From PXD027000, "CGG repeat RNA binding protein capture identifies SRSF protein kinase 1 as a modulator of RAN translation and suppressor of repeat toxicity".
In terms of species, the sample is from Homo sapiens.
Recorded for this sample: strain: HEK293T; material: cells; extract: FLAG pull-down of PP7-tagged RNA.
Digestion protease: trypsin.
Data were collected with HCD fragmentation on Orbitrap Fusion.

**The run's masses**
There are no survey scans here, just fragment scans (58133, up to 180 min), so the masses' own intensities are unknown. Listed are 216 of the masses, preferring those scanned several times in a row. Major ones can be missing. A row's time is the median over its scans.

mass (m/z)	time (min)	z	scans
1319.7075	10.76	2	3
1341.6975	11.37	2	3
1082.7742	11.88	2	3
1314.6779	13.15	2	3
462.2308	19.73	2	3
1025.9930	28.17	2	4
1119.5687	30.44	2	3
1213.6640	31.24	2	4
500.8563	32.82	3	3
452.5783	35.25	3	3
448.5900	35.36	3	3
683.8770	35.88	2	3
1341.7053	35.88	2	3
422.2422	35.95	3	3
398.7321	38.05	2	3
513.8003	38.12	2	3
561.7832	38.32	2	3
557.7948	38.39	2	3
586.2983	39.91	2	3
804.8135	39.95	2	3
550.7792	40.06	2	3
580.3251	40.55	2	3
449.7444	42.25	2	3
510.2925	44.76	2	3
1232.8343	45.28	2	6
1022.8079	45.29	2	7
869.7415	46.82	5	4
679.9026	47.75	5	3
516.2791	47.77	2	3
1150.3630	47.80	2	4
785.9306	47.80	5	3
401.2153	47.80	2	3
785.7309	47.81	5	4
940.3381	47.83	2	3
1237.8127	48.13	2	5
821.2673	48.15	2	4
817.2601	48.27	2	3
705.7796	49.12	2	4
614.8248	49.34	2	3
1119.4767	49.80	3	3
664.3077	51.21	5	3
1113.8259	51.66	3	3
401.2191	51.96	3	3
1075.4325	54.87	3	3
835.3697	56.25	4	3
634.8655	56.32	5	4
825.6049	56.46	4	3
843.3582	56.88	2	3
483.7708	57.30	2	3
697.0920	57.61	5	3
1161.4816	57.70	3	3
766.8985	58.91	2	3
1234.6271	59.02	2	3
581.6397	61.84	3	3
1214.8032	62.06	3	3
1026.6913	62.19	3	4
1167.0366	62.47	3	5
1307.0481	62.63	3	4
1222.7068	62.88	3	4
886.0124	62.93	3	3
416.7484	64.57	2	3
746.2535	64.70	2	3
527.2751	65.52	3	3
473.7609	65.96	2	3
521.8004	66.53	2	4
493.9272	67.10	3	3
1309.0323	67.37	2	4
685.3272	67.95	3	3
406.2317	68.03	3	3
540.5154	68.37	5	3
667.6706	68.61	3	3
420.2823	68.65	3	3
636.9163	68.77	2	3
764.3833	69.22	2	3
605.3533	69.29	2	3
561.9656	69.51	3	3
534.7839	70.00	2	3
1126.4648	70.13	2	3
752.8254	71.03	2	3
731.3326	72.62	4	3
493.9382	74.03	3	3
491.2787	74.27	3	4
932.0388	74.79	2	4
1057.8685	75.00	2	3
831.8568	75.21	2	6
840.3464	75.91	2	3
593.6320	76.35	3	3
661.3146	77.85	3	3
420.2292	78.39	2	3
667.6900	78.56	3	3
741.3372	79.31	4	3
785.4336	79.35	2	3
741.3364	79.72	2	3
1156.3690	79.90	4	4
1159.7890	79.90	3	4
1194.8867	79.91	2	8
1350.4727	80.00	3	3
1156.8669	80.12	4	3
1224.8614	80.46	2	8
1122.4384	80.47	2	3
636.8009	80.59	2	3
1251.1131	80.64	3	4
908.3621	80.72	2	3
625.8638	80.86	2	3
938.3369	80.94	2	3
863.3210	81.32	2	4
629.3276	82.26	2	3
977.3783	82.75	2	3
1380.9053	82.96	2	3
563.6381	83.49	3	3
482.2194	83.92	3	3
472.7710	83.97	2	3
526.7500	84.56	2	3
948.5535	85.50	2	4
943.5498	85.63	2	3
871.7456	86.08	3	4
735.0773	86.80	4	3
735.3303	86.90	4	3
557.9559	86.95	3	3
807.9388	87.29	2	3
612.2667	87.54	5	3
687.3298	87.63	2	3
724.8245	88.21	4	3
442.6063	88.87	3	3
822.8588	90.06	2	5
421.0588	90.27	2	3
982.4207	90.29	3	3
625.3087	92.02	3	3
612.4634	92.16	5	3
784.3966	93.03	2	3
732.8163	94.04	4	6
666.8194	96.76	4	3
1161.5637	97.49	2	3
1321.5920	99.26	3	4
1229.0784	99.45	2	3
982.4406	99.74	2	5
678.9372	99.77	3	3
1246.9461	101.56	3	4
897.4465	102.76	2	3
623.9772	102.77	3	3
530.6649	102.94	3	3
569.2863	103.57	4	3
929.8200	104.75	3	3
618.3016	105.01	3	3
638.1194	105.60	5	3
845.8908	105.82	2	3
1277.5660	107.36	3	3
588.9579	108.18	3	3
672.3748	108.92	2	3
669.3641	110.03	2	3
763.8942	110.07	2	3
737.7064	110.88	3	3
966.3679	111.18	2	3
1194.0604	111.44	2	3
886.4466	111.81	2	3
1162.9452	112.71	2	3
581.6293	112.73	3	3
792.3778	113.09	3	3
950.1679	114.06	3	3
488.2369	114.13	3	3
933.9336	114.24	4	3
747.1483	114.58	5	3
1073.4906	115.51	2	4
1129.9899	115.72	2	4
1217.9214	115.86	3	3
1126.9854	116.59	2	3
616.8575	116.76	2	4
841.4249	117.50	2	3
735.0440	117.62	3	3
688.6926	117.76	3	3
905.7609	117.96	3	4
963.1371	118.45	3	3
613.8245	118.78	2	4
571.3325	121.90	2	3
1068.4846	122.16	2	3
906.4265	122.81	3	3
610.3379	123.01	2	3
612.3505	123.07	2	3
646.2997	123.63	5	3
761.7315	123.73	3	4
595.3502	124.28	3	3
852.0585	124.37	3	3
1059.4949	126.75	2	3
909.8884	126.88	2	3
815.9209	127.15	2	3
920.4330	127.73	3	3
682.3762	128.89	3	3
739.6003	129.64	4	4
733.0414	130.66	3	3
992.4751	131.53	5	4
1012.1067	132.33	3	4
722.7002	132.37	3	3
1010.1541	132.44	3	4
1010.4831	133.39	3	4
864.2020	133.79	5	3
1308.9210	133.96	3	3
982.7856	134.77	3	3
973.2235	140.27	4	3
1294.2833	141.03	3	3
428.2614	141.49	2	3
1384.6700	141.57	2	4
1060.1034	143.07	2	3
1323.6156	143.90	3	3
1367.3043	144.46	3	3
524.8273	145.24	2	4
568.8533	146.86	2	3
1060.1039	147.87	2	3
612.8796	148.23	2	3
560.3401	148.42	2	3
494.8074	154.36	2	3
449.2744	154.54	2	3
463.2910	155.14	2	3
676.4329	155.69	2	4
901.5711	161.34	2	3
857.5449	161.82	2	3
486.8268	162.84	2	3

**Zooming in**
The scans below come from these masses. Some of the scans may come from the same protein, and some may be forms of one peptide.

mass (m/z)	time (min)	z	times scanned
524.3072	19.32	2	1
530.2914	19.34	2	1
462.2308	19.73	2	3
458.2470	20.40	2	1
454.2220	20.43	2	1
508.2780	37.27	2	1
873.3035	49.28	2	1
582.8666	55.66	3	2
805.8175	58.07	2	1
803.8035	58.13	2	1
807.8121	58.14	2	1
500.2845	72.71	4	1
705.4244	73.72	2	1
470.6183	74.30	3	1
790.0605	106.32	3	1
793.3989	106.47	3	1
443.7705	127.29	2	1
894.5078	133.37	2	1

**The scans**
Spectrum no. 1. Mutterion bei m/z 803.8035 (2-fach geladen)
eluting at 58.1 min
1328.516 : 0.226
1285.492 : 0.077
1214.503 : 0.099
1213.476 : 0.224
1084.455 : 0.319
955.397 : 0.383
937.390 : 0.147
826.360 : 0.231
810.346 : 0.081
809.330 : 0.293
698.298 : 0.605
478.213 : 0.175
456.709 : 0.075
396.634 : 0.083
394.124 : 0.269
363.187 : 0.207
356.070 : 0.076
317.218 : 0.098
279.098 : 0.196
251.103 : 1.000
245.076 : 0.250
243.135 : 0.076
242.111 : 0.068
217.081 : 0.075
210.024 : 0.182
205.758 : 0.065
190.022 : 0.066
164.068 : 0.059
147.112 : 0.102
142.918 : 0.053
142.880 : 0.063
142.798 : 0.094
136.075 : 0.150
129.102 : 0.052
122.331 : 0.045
Matched peaks: 147.112 is y1 +K, 363.187 is y3 +SE, 478.213 is y4 +D, 698.298 is y6 +GY, 826.360 is y7 +Q, 955.397 is y8 +E, 1213.476 is y10 +EE, 1328.516 is y11 +D, 279.098 is b2 +DY, 394.124 is b3 +D, 129.102 is y1-18, 809.330 is y7-17, 937.390 is y8-18, 251.103 is a2, 217.081 is int SE, 245.076 is int DE, 136.075 is immonium Y
Peptide: DYDEEEQGYDSEK
P(correct): 0.99
Source protein: Serine/arginine-rich splicing factor 11 (SRSF11, Q05519)

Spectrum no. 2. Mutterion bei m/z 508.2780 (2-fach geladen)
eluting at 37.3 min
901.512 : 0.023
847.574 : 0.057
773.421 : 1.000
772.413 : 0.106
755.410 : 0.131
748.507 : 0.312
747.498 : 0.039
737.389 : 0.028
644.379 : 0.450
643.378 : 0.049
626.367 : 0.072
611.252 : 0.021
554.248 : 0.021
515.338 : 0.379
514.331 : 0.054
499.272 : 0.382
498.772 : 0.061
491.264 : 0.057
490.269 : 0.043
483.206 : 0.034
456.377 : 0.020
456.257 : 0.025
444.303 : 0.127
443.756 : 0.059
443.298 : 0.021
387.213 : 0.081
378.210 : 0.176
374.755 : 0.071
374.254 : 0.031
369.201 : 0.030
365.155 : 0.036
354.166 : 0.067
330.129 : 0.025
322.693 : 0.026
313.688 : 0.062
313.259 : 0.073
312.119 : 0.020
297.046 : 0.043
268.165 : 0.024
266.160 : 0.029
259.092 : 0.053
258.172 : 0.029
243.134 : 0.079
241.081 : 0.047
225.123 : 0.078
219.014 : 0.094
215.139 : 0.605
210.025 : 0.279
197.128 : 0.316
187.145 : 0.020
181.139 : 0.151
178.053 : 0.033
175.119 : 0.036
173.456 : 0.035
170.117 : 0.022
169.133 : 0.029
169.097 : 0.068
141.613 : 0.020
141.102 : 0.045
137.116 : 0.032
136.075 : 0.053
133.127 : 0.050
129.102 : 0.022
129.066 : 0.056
Matched peaks: 181.139 is y1 +R[+6.0201], 313.259 is y2 +K[+4.0251], 444.303 is y3 +M, 515.338 is y4 +A, 258.172 is y4^2+, 644.379 is y5 +E, 322.693 is y5^2+, 773.421 is y6 +E, 387.213 is y6^2+, 443.756 is y7^2+ +I, 243.134 is b2 +EI, 626.367 is y5-18, 313.688 is y5-18^2+, 755.410 is y6-18, 378.210 is y6-18^2+, 225.123 is b2-18, 354.166 is b3-18, 483.206 is b4-18, 554.248 is b5-18, 215.139 is a2, 499.272 is prec-18^2+, 241.081 is int EE-18, 259.092 is int EE, 312.119 is int EEA-18, 330.129 is int EEA
Peptide: EIEEAMK[+4.0251]R[+6.0201]
P(correct): 0.99
Source protein: Serine/arginine-rich splicing factor 11 (SRSF11, Q05519)

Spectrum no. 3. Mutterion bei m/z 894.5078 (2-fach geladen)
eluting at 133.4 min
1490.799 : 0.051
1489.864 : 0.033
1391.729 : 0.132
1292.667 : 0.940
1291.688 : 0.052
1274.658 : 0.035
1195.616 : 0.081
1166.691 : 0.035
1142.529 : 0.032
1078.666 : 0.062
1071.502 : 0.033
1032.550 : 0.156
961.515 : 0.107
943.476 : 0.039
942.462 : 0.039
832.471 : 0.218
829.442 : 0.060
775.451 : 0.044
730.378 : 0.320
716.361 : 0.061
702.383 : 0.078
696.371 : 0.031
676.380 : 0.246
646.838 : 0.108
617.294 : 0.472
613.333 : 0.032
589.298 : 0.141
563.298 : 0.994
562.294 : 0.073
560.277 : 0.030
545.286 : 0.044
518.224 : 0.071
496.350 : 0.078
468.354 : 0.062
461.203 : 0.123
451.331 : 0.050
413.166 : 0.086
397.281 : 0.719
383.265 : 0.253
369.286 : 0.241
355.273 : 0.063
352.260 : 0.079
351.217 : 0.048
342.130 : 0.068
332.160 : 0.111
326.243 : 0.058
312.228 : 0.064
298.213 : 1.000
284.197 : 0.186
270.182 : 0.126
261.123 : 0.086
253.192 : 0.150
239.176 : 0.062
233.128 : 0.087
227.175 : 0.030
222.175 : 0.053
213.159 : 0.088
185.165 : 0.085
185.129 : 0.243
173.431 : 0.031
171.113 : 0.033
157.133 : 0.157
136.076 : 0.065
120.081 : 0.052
Matched peaks: 222.175 is y2 +AK[+4.0251], 351.217 is y3 +E, 563.298 is y5 +PD, 676.380 is y6 +I, 775.451 is y7 +V, 832.471 is y8 +G, 961.515 is y9 +E, 1032.550 is y10 +A, 1195.616 is y11 +Y, 1292.667 is y12 +P, 646.838 is y12^2+, 1391.729 is y13 +V, 696.371 is y13^2+, 1490.799 is y14 +V, 185.129 is b2 +AL, 298.213 is b3 +I, 397.281 is b4 +V, 496.350 is b5 +V, 545.286 is y5-18, 1274.658 is y12-18, 157.133 is a2, 369.286 is a4, 468.354 is a5, 185.165 is int IV-28, 213.159 is int IV, 227.175 is int LI, 233.128 is int PY-28, 261.123 is int PY, 270.182 is int GVI, 312.228 is int IVV, 326.243 is int LIV, 332.160 is int PYA, 342.130 is int PDE, 413.166 is int PDEA, 461.203 is int PYAE, 518.224 is int PYAEG, 617.294 is int PYAEGV, 136.076 is immonium Y
Peptide: ALIVVPYAEGVIPDEAK[+4.0251]
P(correct): 0.99
Source protein: Serine/arginine-rich splicing factor 11 (SRSF11, Q05519)

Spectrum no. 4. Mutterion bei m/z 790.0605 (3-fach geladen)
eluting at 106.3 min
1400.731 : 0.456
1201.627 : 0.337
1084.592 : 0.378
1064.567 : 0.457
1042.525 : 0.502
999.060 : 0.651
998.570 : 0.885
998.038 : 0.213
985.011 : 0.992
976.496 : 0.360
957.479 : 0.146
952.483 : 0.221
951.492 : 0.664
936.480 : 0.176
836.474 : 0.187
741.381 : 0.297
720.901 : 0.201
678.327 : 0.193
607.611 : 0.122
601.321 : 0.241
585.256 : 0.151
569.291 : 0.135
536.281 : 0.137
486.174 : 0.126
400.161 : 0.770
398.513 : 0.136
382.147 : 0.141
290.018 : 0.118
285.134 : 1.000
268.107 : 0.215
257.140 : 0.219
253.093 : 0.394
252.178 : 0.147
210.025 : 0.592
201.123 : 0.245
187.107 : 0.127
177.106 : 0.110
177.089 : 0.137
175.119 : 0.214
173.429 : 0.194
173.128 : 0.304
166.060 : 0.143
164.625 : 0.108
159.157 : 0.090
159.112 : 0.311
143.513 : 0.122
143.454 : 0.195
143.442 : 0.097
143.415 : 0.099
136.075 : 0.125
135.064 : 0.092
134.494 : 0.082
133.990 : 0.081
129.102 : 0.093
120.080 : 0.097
Matched peaks: 175.119 is y1 +R, 536.281 is y4 +FVD, 951.492 is y8, 1064.567 is y9 +L, 1201.627 is y10 +H, 601.321 is y10^2+, 1400.731 is y12 +AQ, 936.480 is y17^2+, 985.011 is y18^2+ +P, 1042.525 is y19^2+ +D, 285.134 is b2 +FH, 400.161 is b3 +D, 976.496 is y18-17^2+, 382.147 is b3-18, 257.140 is a2, 173.128 is int TV-28, 201.123 is int TV, 253.093 is int HD, 569.291 is int PDSAVV, 120.080 is immonium F
Peptide: FHDPDSAVVAQHLTNTVFVDR
P(correct): 0.90
Source protein: Serine/arginine-rich splicing factor 11 (SRSF11, Q05519)

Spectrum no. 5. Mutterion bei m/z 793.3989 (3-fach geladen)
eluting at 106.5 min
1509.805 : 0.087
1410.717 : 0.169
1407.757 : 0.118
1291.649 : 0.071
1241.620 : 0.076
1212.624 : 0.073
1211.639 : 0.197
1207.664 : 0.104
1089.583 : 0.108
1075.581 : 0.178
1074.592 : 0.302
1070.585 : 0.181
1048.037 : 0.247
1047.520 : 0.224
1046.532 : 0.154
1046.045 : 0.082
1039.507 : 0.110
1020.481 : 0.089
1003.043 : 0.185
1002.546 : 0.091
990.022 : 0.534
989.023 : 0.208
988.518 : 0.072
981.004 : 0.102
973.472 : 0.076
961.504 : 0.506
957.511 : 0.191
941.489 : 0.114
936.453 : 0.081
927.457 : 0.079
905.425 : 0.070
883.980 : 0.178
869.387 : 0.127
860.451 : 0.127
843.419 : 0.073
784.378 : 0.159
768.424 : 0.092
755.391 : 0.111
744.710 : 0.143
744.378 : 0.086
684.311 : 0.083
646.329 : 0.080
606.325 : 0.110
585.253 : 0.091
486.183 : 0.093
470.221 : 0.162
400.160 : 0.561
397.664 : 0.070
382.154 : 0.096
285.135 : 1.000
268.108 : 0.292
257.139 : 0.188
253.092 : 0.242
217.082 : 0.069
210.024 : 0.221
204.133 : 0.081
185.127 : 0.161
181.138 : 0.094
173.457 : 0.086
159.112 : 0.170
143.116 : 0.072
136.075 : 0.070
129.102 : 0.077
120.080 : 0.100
Relative to scan 4, the neutral mass is about 10.02 Da heavier. Recurring here: scan 4's b2 and b3. Moved by the same mass, divided by the ion's charge: scan 4's y8 to 961.504, y9 to 1074.592, y10 to 1211.639, y10^2+ to 606.325, y12 to 1410.717.
Matched peaks: 185.127 is y1 +R[+10.0083], 860.451 is y7, 961.504 is y8 +T, 1074.592 is y9 +L, 1211.639 is y10 +H, 606.325 is y10^2+, 1410.717 is y12 +AQ, 1509.805 is y13 +V, 755.391 is y13^2+, 883.980 is y16^2+ +SAV, 941.489 is y17^2+ +D, 990.022 is y18^2+ +P, 1047.520 is y19^2+ +D, 744.378 is y20^3+ +H, 285.135 is b2 +FH, 400.160 is b3 +D, 869.387 is b8, 843.419 is y7-17, 981.004 is y18-18^2+, 382.154 is b3-18, 257.139 is a2, 253.092 is int HD, 470.221 is int PDSAV, 120.080 is immonium F, 744.710 is y20^3+ isotope
Peptide: FHDPDSAVVAQHLTNTVFVDR[+10.0083]
P(correct): 0.99
Source protein: Serine/arginine-rich splicing factor 11 (SRSF11, Q05519)

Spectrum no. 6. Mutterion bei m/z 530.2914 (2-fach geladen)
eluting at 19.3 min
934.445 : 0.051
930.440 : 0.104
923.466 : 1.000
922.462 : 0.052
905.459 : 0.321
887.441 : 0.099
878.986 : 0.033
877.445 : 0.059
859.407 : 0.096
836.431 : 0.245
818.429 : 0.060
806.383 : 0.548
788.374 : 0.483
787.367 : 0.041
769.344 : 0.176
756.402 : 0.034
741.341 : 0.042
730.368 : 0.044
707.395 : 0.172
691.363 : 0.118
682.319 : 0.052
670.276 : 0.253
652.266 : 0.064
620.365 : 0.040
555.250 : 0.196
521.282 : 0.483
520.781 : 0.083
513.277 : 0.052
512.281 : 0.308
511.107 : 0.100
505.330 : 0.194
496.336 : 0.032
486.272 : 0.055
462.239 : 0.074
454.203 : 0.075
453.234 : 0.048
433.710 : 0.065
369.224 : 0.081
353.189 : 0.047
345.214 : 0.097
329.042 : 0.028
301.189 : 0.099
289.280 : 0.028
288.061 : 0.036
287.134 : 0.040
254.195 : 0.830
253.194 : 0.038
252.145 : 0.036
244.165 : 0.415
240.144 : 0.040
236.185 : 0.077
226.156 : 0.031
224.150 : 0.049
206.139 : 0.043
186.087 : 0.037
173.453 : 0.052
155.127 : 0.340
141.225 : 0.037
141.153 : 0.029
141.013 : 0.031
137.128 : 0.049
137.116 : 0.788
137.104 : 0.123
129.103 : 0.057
Matched peaks: 155.127 is y1 +K[+8.0142], 254.195 is y2 +V, 369.224 is y3 +D, 505.330 is y4 +K[+8.0142], 620.365 is y5 +D, 707.395 is y6 +S, 836.431 is y7 +E, 923.466 is y8 +S, 462.239 is y8^2+, 224.150 is b2 +K[+8.0142]S, 353.189 is b3 +E, 555.250 is b5 +SD, 691.363 is b6 +K[+8.0142], 806.383 is b7 +D, 905.459 is b8 +V, 453.234 is b8^2+, 137.116 is y1-18, 236.185 is y2-18, 244.165 is y4-18^2+, 818.429 is y7-18, 206.139 is b2-18, 788.374 is b7-18, 887.441 is b8-18, 521.282 is prec-18^2+, 252.145 is int DK[+8.0142], 454.203 is int SDK[+8.0142]D
Peptide: K[+8.0142]SESDK[+8.0142]DVK[+8.0142]
P(correct): 0.99
Source protein: Serine/arginine-rich splicing factor 11 (SRSF11, Q05519)

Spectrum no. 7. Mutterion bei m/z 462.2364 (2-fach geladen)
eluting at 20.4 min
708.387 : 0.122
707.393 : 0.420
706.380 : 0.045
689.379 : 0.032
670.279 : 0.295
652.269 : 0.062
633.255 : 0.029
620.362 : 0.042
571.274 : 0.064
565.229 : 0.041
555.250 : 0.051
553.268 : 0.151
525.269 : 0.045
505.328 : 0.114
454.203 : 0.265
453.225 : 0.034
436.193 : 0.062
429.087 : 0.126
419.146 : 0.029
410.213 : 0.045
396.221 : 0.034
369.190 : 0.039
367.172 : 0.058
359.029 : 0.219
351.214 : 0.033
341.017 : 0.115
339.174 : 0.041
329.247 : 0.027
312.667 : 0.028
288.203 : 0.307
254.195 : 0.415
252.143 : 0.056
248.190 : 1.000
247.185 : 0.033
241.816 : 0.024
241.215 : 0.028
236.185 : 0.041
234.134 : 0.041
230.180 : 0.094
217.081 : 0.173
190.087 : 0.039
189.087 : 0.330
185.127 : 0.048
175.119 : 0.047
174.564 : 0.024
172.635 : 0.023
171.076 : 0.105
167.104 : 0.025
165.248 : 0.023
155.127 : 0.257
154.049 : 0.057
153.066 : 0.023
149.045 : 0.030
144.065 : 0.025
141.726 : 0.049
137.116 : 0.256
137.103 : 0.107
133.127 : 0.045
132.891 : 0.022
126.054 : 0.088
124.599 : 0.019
Against scan 6, the neutral mass is about 136.11 Da lighter. Shared peaks include that scan's y1, y2, y4, y5 and y6. Moved by the same mass: that scan's b3 to 217.081 (b2 here), b5 to 419.146 (b4 here), b6 to 555.250 (b5 here), b7 to 670.279 (b6 here).
Matched peaks: 155.127 is y1 +K[+8.0142], 254.195 is y2 +V, 505.328 is y4 +K[+8.0142]D, 620.362 is y5 +D, 707.393 is y6 +S, 217.081 is b2 +SE, 419.146 is b4 +SD, 555.250 is b5 +K[+8.0142], 670.279 is b6 +D, 137.116 is y1-18, 236.185 is y2-18, 351.214 is y3-18, 689.379 is y6-18, 410.213 is y7-17^2+, 652.269 is b6-18, 189.087 is a2, 453.225 is prec-18^2+, 339.174 is int SDK[+8.0142], 367.172 is int DK[+8.0142]D, 454.203 is int SDK[+8.0142]D
Peptide: SESDK[+8.0142]DVK[+8.0142]
P(correct): 0.99
Source protein: Serine/arginine-rich splicing factor 11 (SRSF11, Q05519)

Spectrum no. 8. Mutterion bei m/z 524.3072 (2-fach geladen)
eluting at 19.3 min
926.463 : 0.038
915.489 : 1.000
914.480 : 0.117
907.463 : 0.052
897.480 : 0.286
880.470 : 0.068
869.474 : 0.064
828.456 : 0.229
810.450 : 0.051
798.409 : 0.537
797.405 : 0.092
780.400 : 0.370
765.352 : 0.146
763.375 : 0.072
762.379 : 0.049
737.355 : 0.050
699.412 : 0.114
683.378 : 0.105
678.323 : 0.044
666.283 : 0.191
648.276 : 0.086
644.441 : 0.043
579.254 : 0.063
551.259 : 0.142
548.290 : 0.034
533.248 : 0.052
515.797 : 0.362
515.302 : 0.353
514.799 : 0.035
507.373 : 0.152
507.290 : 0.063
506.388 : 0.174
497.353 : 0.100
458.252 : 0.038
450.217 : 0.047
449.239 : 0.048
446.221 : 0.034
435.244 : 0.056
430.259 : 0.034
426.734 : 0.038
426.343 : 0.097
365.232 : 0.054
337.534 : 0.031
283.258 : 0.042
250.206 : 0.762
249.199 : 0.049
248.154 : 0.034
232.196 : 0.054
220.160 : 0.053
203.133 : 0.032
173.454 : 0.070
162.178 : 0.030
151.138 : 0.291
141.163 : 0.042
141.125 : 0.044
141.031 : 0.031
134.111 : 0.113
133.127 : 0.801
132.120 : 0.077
Matched peaks: 151.138 is y1 +K[+4.0251], 250.206 is y2 +V, 365.232 is y3 +D, 497.353 is y4 +K[+4.0251], 699.412 is y6 +SD, 828.456 is y7 +E, 915.489 is y8 +S, 458.252 is y8^2+, 220.160 is b2 +K[+4.0251]S, 551.259 is b5 +ESD, 683.378 is b6 +K[+4.0251], 798.409 is b7 +D, 897.480 is b8 +V, 449.239 is b8^2+, 133.127 is y1-18, 134.111 is y1-17, 232.196 is y2-18, 810.450 is y7-18, 203.133 is b2-17, 533.248 is b5-18, 780.400 is b7-18, 515.302 is prec-18^2+, 515.797 is prec-17^2+, 248.154 is int DK[+4.0251], 450.217 is int SDK[+4.0251]D
Peptide: K[+4.0251]SESDK[+4.0251]DVK[+4.0251]
P(correct): 0.99
Source protein: Serine/arginine-rich splicing factor 11 (SRSF11, Q05519)

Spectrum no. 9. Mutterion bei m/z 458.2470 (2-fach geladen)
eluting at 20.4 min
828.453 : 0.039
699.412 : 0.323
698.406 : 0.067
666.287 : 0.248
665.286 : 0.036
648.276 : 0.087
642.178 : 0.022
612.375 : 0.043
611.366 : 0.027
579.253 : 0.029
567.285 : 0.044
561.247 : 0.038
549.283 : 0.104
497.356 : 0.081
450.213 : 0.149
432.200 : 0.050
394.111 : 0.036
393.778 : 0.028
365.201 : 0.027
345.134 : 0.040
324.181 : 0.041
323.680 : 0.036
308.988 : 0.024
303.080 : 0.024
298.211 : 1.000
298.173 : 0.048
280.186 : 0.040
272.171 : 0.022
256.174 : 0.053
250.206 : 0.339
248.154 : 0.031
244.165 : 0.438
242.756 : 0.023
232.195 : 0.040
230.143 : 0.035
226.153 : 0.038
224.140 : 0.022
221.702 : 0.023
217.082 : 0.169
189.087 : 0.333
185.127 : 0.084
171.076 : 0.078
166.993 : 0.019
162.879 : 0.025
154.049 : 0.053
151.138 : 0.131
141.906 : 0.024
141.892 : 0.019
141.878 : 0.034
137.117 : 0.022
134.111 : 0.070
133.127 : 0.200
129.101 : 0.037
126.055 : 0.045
Compared with scan 8, this peptide measures about 132.12 Da lighter. Recurring here: that scan's y1, y2, y4, y6 and y7. Moved by the same mass: that scan's b7 to 666.287 (b6 here).
Matched peaks: 151.138 is y1 +K[+4.0251], 250.206 is y2 +V, 497.356 is y4 +K[+4.0251]D, 612.375 is y5 +D, 699.412 is y6 +S, 828.453 is y7 +E, 217.082 is b2 +SE, 666.287 is b6, 133.127 is y1-18, 134.111 is y1-17, 232.195 is y2-18, 648.276 is b6-18, 189.087 is a2, 450.213 is int SDK[+4.0251]D
Peptide: SESDK[+4.0251]DVK[+4.0251]
P(correct): 0.99
Source protein: Serine/arginine-rich splicing factor 11 (SRSF11, Q05519)

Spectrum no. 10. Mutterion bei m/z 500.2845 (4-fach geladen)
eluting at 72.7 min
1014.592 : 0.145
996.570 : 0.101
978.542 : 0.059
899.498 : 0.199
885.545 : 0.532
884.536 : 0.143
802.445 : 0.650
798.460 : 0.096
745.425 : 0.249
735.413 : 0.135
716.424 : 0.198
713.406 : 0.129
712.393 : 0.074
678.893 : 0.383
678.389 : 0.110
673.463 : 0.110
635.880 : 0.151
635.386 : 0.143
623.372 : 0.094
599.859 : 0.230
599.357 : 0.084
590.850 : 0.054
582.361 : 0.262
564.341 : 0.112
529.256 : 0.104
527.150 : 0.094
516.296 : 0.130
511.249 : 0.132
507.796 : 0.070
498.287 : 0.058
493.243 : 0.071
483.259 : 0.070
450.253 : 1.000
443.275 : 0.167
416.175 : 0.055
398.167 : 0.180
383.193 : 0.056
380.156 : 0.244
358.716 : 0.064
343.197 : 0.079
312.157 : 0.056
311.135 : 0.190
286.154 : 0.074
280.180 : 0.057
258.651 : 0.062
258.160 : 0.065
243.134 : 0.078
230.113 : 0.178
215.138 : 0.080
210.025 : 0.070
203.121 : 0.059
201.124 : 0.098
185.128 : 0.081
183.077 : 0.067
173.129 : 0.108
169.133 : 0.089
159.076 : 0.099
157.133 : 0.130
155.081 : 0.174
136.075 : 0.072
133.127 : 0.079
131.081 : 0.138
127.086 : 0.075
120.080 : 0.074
Matched peaks: 280.180 is y2 +EK[+4.0251], 673.463 is y5 +K[+4.0251]K[+4.0251]E, 885.545 is y7 +PD, 443.275 is y7^2+, 1014.592 is y8 +E, 507.796 is y8^2+, 564.341 is y9^2+ +I, 599.859 is y10^2+ +A, 635.386 is y11^2+ +A, 678.893 is y12^2+ +S, 416.175 is b4, 529.256 is b5 +L, 133.127 is y1-18, 996.570 is y8-18, 590.850 is y10-18^2+, 183.077 is b2-18, 311.135 is b3-18, 398.167 is b4-18, 511.249 is b5-18, 230.113 is int SAA, 343.197 is int ISAA, 735.413 is int PDK[+4.0251]K[+4.0251]EE
Peptide: EAQSLISAAIEPDK[+4.0251]K[+4.0251]EEK[+4.0251]
P(correct): 0.99
Source protein: Serine/arginine-rich splicing factor 11 (SRSF11, Q05519)

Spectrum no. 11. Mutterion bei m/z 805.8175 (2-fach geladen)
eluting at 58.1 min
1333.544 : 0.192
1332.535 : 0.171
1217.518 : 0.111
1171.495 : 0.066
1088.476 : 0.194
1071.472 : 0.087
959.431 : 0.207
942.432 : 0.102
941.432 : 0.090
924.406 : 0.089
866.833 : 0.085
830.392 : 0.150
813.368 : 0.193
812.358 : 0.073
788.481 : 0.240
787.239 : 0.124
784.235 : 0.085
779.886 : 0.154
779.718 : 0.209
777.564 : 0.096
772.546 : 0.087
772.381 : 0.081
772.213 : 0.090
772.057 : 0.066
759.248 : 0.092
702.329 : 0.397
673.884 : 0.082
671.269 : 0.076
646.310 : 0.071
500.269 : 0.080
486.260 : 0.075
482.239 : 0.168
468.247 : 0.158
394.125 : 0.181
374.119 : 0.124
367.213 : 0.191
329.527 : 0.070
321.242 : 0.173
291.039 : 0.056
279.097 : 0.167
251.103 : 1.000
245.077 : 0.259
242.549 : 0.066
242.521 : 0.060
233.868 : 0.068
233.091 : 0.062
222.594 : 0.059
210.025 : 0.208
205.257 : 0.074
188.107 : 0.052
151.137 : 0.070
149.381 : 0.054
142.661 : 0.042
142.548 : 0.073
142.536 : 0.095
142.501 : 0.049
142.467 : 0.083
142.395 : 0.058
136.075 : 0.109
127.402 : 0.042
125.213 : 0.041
Relative to scan 1, the neutral mass is about 4.03 Da heavier. Recurring here: scan 1's b2 and b3. Moved by the same mass: scan 1's y1 to 151.137, y3 to 367.213, y4 to 482.239, y6 to 702.329, y7 to 830.392.
Matched peaks: 151.137 is y1 +K[+4.0251], 367.213 is y3 +SE, 482.239 is y4 +D, 702.329 is y6 +GY, 830.392 is y7 +Q, 959.431 is y8 +E, 1088.476 is y9 +E, 1217.518 is y10 +E, 1332.535 is y11 +D, 279.097 is b2 +DY, 394.125 is b3 +D, 812.358 is y7-18, 813.368 is y7-17, 941.432 is y8-18, 251.103 is a2, 245.077 is int DE, 374.119 is int DEE, 136.075 is immonium Y, 942.432 is y8-18 isotope, 1333.544 is y11 isotope
Peptide: DYDEEEQGYDSEK[+4.0251]
P(correct): 0.99
Source protein: Serine/arginine-rich splicing factor 11 (SRSF11, Q05519)

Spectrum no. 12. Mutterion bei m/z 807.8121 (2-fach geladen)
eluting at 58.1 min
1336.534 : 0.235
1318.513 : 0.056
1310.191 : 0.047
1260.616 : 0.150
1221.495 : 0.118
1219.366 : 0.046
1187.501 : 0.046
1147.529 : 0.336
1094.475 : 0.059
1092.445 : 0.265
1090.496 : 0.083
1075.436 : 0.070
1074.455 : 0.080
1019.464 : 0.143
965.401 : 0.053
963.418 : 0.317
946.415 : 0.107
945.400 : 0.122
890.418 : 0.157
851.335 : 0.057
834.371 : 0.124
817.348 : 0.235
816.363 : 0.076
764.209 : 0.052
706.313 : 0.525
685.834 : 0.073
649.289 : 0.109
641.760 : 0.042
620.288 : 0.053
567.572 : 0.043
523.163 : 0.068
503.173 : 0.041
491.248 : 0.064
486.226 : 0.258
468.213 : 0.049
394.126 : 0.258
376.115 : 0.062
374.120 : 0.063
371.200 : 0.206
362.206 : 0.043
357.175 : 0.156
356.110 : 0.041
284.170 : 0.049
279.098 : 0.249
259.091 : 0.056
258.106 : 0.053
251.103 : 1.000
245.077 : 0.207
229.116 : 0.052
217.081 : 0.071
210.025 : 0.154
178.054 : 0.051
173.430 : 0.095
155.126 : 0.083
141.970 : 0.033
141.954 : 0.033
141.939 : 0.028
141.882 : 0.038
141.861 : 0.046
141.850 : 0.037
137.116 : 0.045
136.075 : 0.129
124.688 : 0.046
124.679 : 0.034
Compared with scan 1, this peptide measures about 8.02 Da heavier. The peaks in common include scan 1's b2 and b3. Moved by the same mass: that scan's y1 to 155.126, y3 to 371.200, y4 to 486.226, y6 to 706.313, y7 to 834.371.
Matched peaks: 155.126 is y1 +K[+8.0142], 284.170 is y2 +E, 371.200 is y3 +S, 486.226 is y4 +D, 649.289 is y5 +Y, 706.313 is y6 +G, 834.371 is y7 +Q, 963.418 is y8 +E, 1092.445 is y9 +E, 1221.495 is y10 +E, 1336.534 is y11 +D, 279.098 is b2 +DY, 394.126 is b3 +D, 523.163 is b4 +E, 137.116 is y1-18, 468.213 is y4-18, 816.363 is y7-18, 817.348 is y7-17, 945.400 is y8-18, 1074.455 is y9-18, 1075.436 is y9-17, 1318.513 is y11-18, 376.115 is b3-18, 251.103 is a2, 217.081 is int SE, 245.077 is int DE, 258.106 is int EQ, 259.091 is int EE, 356.110 is int DEE-18, 374.120 is int DEE, 136.075 is immonium Y
Peptide: DYDEEEQGYDSEK[+8.0142]
P(correct): 0.99
Source protein: Serine/arginine-rich splicing factor 11 (SRSF11, Q05519)

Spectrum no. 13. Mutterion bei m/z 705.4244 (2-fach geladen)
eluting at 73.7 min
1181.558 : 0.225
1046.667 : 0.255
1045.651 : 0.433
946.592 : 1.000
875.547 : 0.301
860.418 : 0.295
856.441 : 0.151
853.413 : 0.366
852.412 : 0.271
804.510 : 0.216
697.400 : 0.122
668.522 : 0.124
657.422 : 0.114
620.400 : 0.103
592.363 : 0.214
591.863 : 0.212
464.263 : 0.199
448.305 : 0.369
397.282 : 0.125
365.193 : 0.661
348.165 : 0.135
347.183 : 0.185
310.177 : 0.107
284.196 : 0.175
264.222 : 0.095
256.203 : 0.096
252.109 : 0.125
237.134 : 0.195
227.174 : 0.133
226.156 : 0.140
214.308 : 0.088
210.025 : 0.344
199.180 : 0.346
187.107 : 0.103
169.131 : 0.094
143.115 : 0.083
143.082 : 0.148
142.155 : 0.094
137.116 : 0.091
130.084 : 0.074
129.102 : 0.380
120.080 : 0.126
Matched peaks: 264.222 is y2 +LK[+4.0251], 448.305 is y4 +PS, 804.510 is y8, 875.547 is y9 +A, 946.592 is y10 +A, 1045.651 is y11 +V, 591.863 is y12^2+ +H, 365.193 is b3 +LNH, 464.263 is b4 +V, 347.183 is b3-18, 348.165 is b3-17, 143.082 is int AA, 187.107 is int VS, 237.134 is int HV, 252.109 is int NH, 592.363 is y12^2+ isotope
Peptide: LNHVAAGLVSPSLK[+4.0251]
P(correct): 0.99
Source protein: Serine/arginine-rich splicing factor 11 (SRSF11, Q05519)

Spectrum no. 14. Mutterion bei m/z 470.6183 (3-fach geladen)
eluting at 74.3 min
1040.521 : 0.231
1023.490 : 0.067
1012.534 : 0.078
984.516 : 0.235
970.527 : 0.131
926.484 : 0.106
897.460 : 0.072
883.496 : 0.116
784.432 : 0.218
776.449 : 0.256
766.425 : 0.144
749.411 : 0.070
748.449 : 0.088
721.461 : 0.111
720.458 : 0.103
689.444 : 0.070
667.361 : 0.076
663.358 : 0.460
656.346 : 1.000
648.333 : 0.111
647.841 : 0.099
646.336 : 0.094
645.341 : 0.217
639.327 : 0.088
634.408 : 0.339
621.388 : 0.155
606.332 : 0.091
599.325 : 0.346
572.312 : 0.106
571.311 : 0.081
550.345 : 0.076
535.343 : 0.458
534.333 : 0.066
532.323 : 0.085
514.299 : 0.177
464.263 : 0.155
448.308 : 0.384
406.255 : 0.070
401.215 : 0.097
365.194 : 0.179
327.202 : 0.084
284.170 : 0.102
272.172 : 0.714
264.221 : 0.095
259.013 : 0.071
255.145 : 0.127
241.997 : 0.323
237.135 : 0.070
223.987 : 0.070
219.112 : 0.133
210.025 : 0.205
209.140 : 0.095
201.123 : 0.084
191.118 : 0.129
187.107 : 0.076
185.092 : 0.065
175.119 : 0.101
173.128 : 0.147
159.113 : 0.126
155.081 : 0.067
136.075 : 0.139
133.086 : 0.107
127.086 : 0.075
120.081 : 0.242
The same neutral mass as scan 13, at another charge. The peaks in common include scan 13's b3, b4, y2 and y4.
Matched peaks: 264.221 is y2 +LK[+4.0251], 448.308 is y4 +PS, 535.343 is y5 +S, 634.408 is y6 +V, 365.194 is b3 +LNH, 464.263 is b4 +V, 606.332 is b6 +AA, 663.358 is b7 +G, 776.449 is b8 +L, 645.341 is b7-18, 646.336 is b7-17, 748.449 is a8
Peptide: LNHVAAGLVSPSLK[+4.0251]
P(correct): 0.99
Source protein: Serine/arginine-rich splicing factor 11 (SRSF11, Q05519)

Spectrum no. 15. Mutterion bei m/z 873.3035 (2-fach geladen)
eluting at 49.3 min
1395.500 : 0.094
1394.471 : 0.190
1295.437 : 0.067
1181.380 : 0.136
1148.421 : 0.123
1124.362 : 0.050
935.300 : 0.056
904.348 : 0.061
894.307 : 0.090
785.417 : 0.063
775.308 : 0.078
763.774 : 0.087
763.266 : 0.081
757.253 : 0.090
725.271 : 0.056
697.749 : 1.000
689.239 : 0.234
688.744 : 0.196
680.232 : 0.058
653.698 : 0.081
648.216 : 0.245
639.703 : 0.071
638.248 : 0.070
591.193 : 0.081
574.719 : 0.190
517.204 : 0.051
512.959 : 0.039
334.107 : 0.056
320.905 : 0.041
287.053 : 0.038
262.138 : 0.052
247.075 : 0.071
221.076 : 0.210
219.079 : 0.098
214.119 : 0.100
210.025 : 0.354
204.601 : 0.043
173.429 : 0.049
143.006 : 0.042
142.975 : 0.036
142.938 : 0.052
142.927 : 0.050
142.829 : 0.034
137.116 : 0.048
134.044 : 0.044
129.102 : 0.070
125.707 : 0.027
Matched peaks: 134.044 is y1 +D, 221.076 is y2 +S, 214.119 is b2 +VN, 638.248 is b6, 775.308 is b7 +H, 904.348 is b8 +E, 517.204 is b9^2+ +E, 1148.421 is b10 +D, 574.719 is b10^2+, 1394.471 is b12 +MD, 697.749 is b12^2+, 763.266 is b13^2+ +M, 334.107 is y3-18, 688.744 is b12-18^2+, 689.239 is b12-17^2+, 219.079 is int MS, 247.075 is int DM, 763.774 is b13^2+ isotope
Peptide: VNGDDHHEEDMDMSD
P(correct): 0.99
Source protein: Serine/arginine-rich splicing factor 11 (SRSF11, Q05519)

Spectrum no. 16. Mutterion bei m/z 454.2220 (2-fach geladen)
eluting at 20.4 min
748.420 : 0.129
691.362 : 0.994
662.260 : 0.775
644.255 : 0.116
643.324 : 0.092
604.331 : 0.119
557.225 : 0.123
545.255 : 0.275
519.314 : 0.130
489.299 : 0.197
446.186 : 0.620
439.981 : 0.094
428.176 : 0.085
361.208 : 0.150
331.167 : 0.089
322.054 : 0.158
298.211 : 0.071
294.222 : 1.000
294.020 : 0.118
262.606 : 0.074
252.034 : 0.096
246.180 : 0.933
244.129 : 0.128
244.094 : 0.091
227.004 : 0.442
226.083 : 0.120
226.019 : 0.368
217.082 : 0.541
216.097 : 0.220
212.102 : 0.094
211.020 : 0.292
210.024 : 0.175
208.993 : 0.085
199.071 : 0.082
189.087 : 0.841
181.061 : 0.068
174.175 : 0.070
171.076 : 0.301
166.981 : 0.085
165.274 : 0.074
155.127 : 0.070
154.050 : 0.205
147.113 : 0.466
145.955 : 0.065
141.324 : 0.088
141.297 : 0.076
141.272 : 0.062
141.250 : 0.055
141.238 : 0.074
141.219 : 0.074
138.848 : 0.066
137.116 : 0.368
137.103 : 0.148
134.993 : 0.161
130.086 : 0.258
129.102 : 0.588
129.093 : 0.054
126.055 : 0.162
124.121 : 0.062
Against scan 9, the neutral mass is about 8.05 Da lighter. The peaks in common include scan 9's b2. Shifted by that mass: scan 9's y4 to 489.299, y5 to 604.331, y6 to 691.362.
Matched peaks: 147.113 is y1 +K, 246.180 is y2 +V, 361.208 is y3 +D, 489.299 is y4 +K, 604.331 is y5 +D, 691.362 is y6 +S, 217.082 is b2 +SE, 662.260 is b6, 129.102 is y1-18, 130.086 is y1-17, 199.071 is b2-18, 644.255 is b6-18, 189.087 is a2, 244.129 is int DK, 446.186 is int SDKD
Peptide: SESDKDVK
P(correct): 0.99
Source protein: Serine/arginine-rich splicing factor 11 (SRSF11, Q05519)

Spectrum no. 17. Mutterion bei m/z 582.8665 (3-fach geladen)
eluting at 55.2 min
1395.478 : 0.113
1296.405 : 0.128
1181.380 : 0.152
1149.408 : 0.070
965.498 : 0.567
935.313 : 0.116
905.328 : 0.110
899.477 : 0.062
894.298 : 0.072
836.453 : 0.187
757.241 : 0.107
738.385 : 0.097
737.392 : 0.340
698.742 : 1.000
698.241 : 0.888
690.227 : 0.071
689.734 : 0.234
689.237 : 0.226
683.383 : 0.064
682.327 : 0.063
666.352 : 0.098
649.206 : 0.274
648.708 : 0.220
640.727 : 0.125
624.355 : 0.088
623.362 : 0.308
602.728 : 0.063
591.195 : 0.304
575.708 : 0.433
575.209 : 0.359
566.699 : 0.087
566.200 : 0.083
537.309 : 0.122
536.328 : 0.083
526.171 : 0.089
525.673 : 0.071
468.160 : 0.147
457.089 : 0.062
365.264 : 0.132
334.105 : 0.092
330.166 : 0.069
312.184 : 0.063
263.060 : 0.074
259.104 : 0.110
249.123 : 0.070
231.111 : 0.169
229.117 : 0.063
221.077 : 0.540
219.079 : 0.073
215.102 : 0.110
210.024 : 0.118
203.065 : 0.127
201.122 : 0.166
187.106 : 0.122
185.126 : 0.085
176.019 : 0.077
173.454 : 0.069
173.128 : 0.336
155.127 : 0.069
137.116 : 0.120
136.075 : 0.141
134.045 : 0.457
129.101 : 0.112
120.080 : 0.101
Compared with scan 15, the neutral mass is about 0.99 Da heavier. Recurring here: that scan's y1 and y2. Moved by the same mass, divided by the ion's charge: scan 15's b2 to 215.102, b10 to 1149.408, b10^2+ to 575.209, b12 to 1395.478, b12^2+ to 698.241.
Matched peaks: 134.045 is y1 +D, 221.077 is y2 +S, 215.102 is b2 +VN[+0.9840], 1149.408 is b10, 575.209 is b10^2+, 640.727 is b11^2+ +M, 1395.478 is b12 +D, 698.241 is b12^2+, 203.065 is y2-18, 334.105 is y3-18, 566.200 is b10-18^2+, 566.699 is b10-17^2+, 689.237 is b12-18^2+, 689.734 is b12-17^2+, 187.106 is a2, 575.708 is b10^2+ isotope, 698.742 is b12^2+ isotope
Peptide: VN[+0.9840]GDDHHEEDMDMSD
P(correct): 0.98
Source protein: Serine/arginine-rich splicing factor 11 (SRSF11, Q05519)

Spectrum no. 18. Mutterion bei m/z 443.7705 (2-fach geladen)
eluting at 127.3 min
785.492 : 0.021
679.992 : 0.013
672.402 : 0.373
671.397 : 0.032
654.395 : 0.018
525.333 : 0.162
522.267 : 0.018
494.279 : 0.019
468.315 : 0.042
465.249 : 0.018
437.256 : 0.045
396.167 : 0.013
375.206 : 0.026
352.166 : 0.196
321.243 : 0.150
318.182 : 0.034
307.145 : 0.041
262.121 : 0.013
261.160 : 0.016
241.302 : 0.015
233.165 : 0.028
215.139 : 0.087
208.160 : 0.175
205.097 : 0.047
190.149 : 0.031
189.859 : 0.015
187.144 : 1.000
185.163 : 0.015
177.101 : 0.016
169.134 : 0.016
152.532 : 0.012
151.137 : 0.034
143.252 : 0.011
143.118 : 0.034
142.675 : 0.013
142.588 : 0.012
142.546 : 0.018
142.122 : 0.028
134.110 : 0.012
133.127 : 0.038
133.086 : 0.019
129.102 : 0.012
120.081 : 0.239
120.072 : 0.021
Matched peaks: 151.137 is y1 +K[+4.0251], 208.160 is y2 +G, 321.243 is y3 +L, 468.315 is y4 +F, 525.333 is y5 +G, 672.402 is y6 +F, 785.492 is y7 +L, 215.139 is b2 +TL, 133.127 is y1-18, 134.110 is y1-17, 190.149 is y2-18, 187.144 is a2, 177.101 is int FG-28, 205.097 is int FG, 233.165 is int LF-28, 261.160 is int LF, 318.182 is int LFG, 352.166 is int FGF, 375.206 is int GFLG, 465.249 is int LFGF, 120.081 is immonium F
Peptide: TLFGFLGK[+4.0251]
P(correct): 0.99
Source protein: Serine/arginine-rich splicing factor 11 (SRSF11, Q05519)

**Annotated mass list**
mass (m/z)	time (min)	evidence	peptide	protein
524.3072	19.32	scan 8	K[+4.0251]SESDK[+4.0251]DVK[+4.0251]	SRSF11
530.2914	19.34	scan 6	K[+8.0142]SESDK[+8.0142]DVK[+8.0142]	SRSF11
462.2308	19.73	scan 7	SESDK[+8.0142]DVK[+8.0142]	SRSF11
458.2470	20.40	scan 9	SESDK[+4.0251]DVK[+4.0251]	SRSF11
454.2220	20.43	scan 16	SESDKDVK	SRSF11
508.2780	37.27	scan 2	EIEEAMK[+4.0251]R[+6.0201]	SRSF11
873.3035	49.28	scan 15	VNGDDHHEEDMDMSD	SRSF11
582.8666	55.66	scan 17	VN[+0.9840]GDDHHEEDMDMSD	SRSF11
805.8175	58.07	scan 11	DYDEEEQGYDSEK[+4.0251]	SRSF11
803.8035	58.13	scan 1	DYDEEEQGYDSEK	SRSF11
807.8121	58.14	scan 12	DYDEEEQGYDSEK[+8.0142]	SRSF11
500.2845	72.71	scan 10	EAQSLISAAIEPDK[+4.0251]K[+4.0251]EEK[+4.0251]	SRSF11
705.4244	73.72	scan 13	LNHVAAGLVSPSLK[+4.0251]	SRSF11
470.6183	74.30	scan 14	LNHVAAGLVSPSLK[+4.0251]	SRSF11
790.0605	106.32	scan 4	FHDPDSAVVAQHLTNTVFVDR	SRSF11
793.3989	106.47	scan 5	FHDPDSAVVAQHLTNTVFVDR[+10.0083]	SRSF11
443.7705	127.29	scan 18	TLFGFLGK[+4.0251]	SRSF11
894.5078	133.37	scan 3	ALIVVPYAEGVIPDEAK[+4.0251]	SRSF11

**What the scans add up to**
- Scans 1, 2, 3, 4, 5, 6, 7, 8, 9, 10, 11, 12, 13, 14, 15, 16, 17 and 18: 10 peptides of Serine/arginine-rich splicing factor 11 (SRSF11, Q05519). These scans cover residues 51-58, 83-120, 198-211, 218-225, 228-245, 411-419, 424-436 and 470-484 of its 484 residues.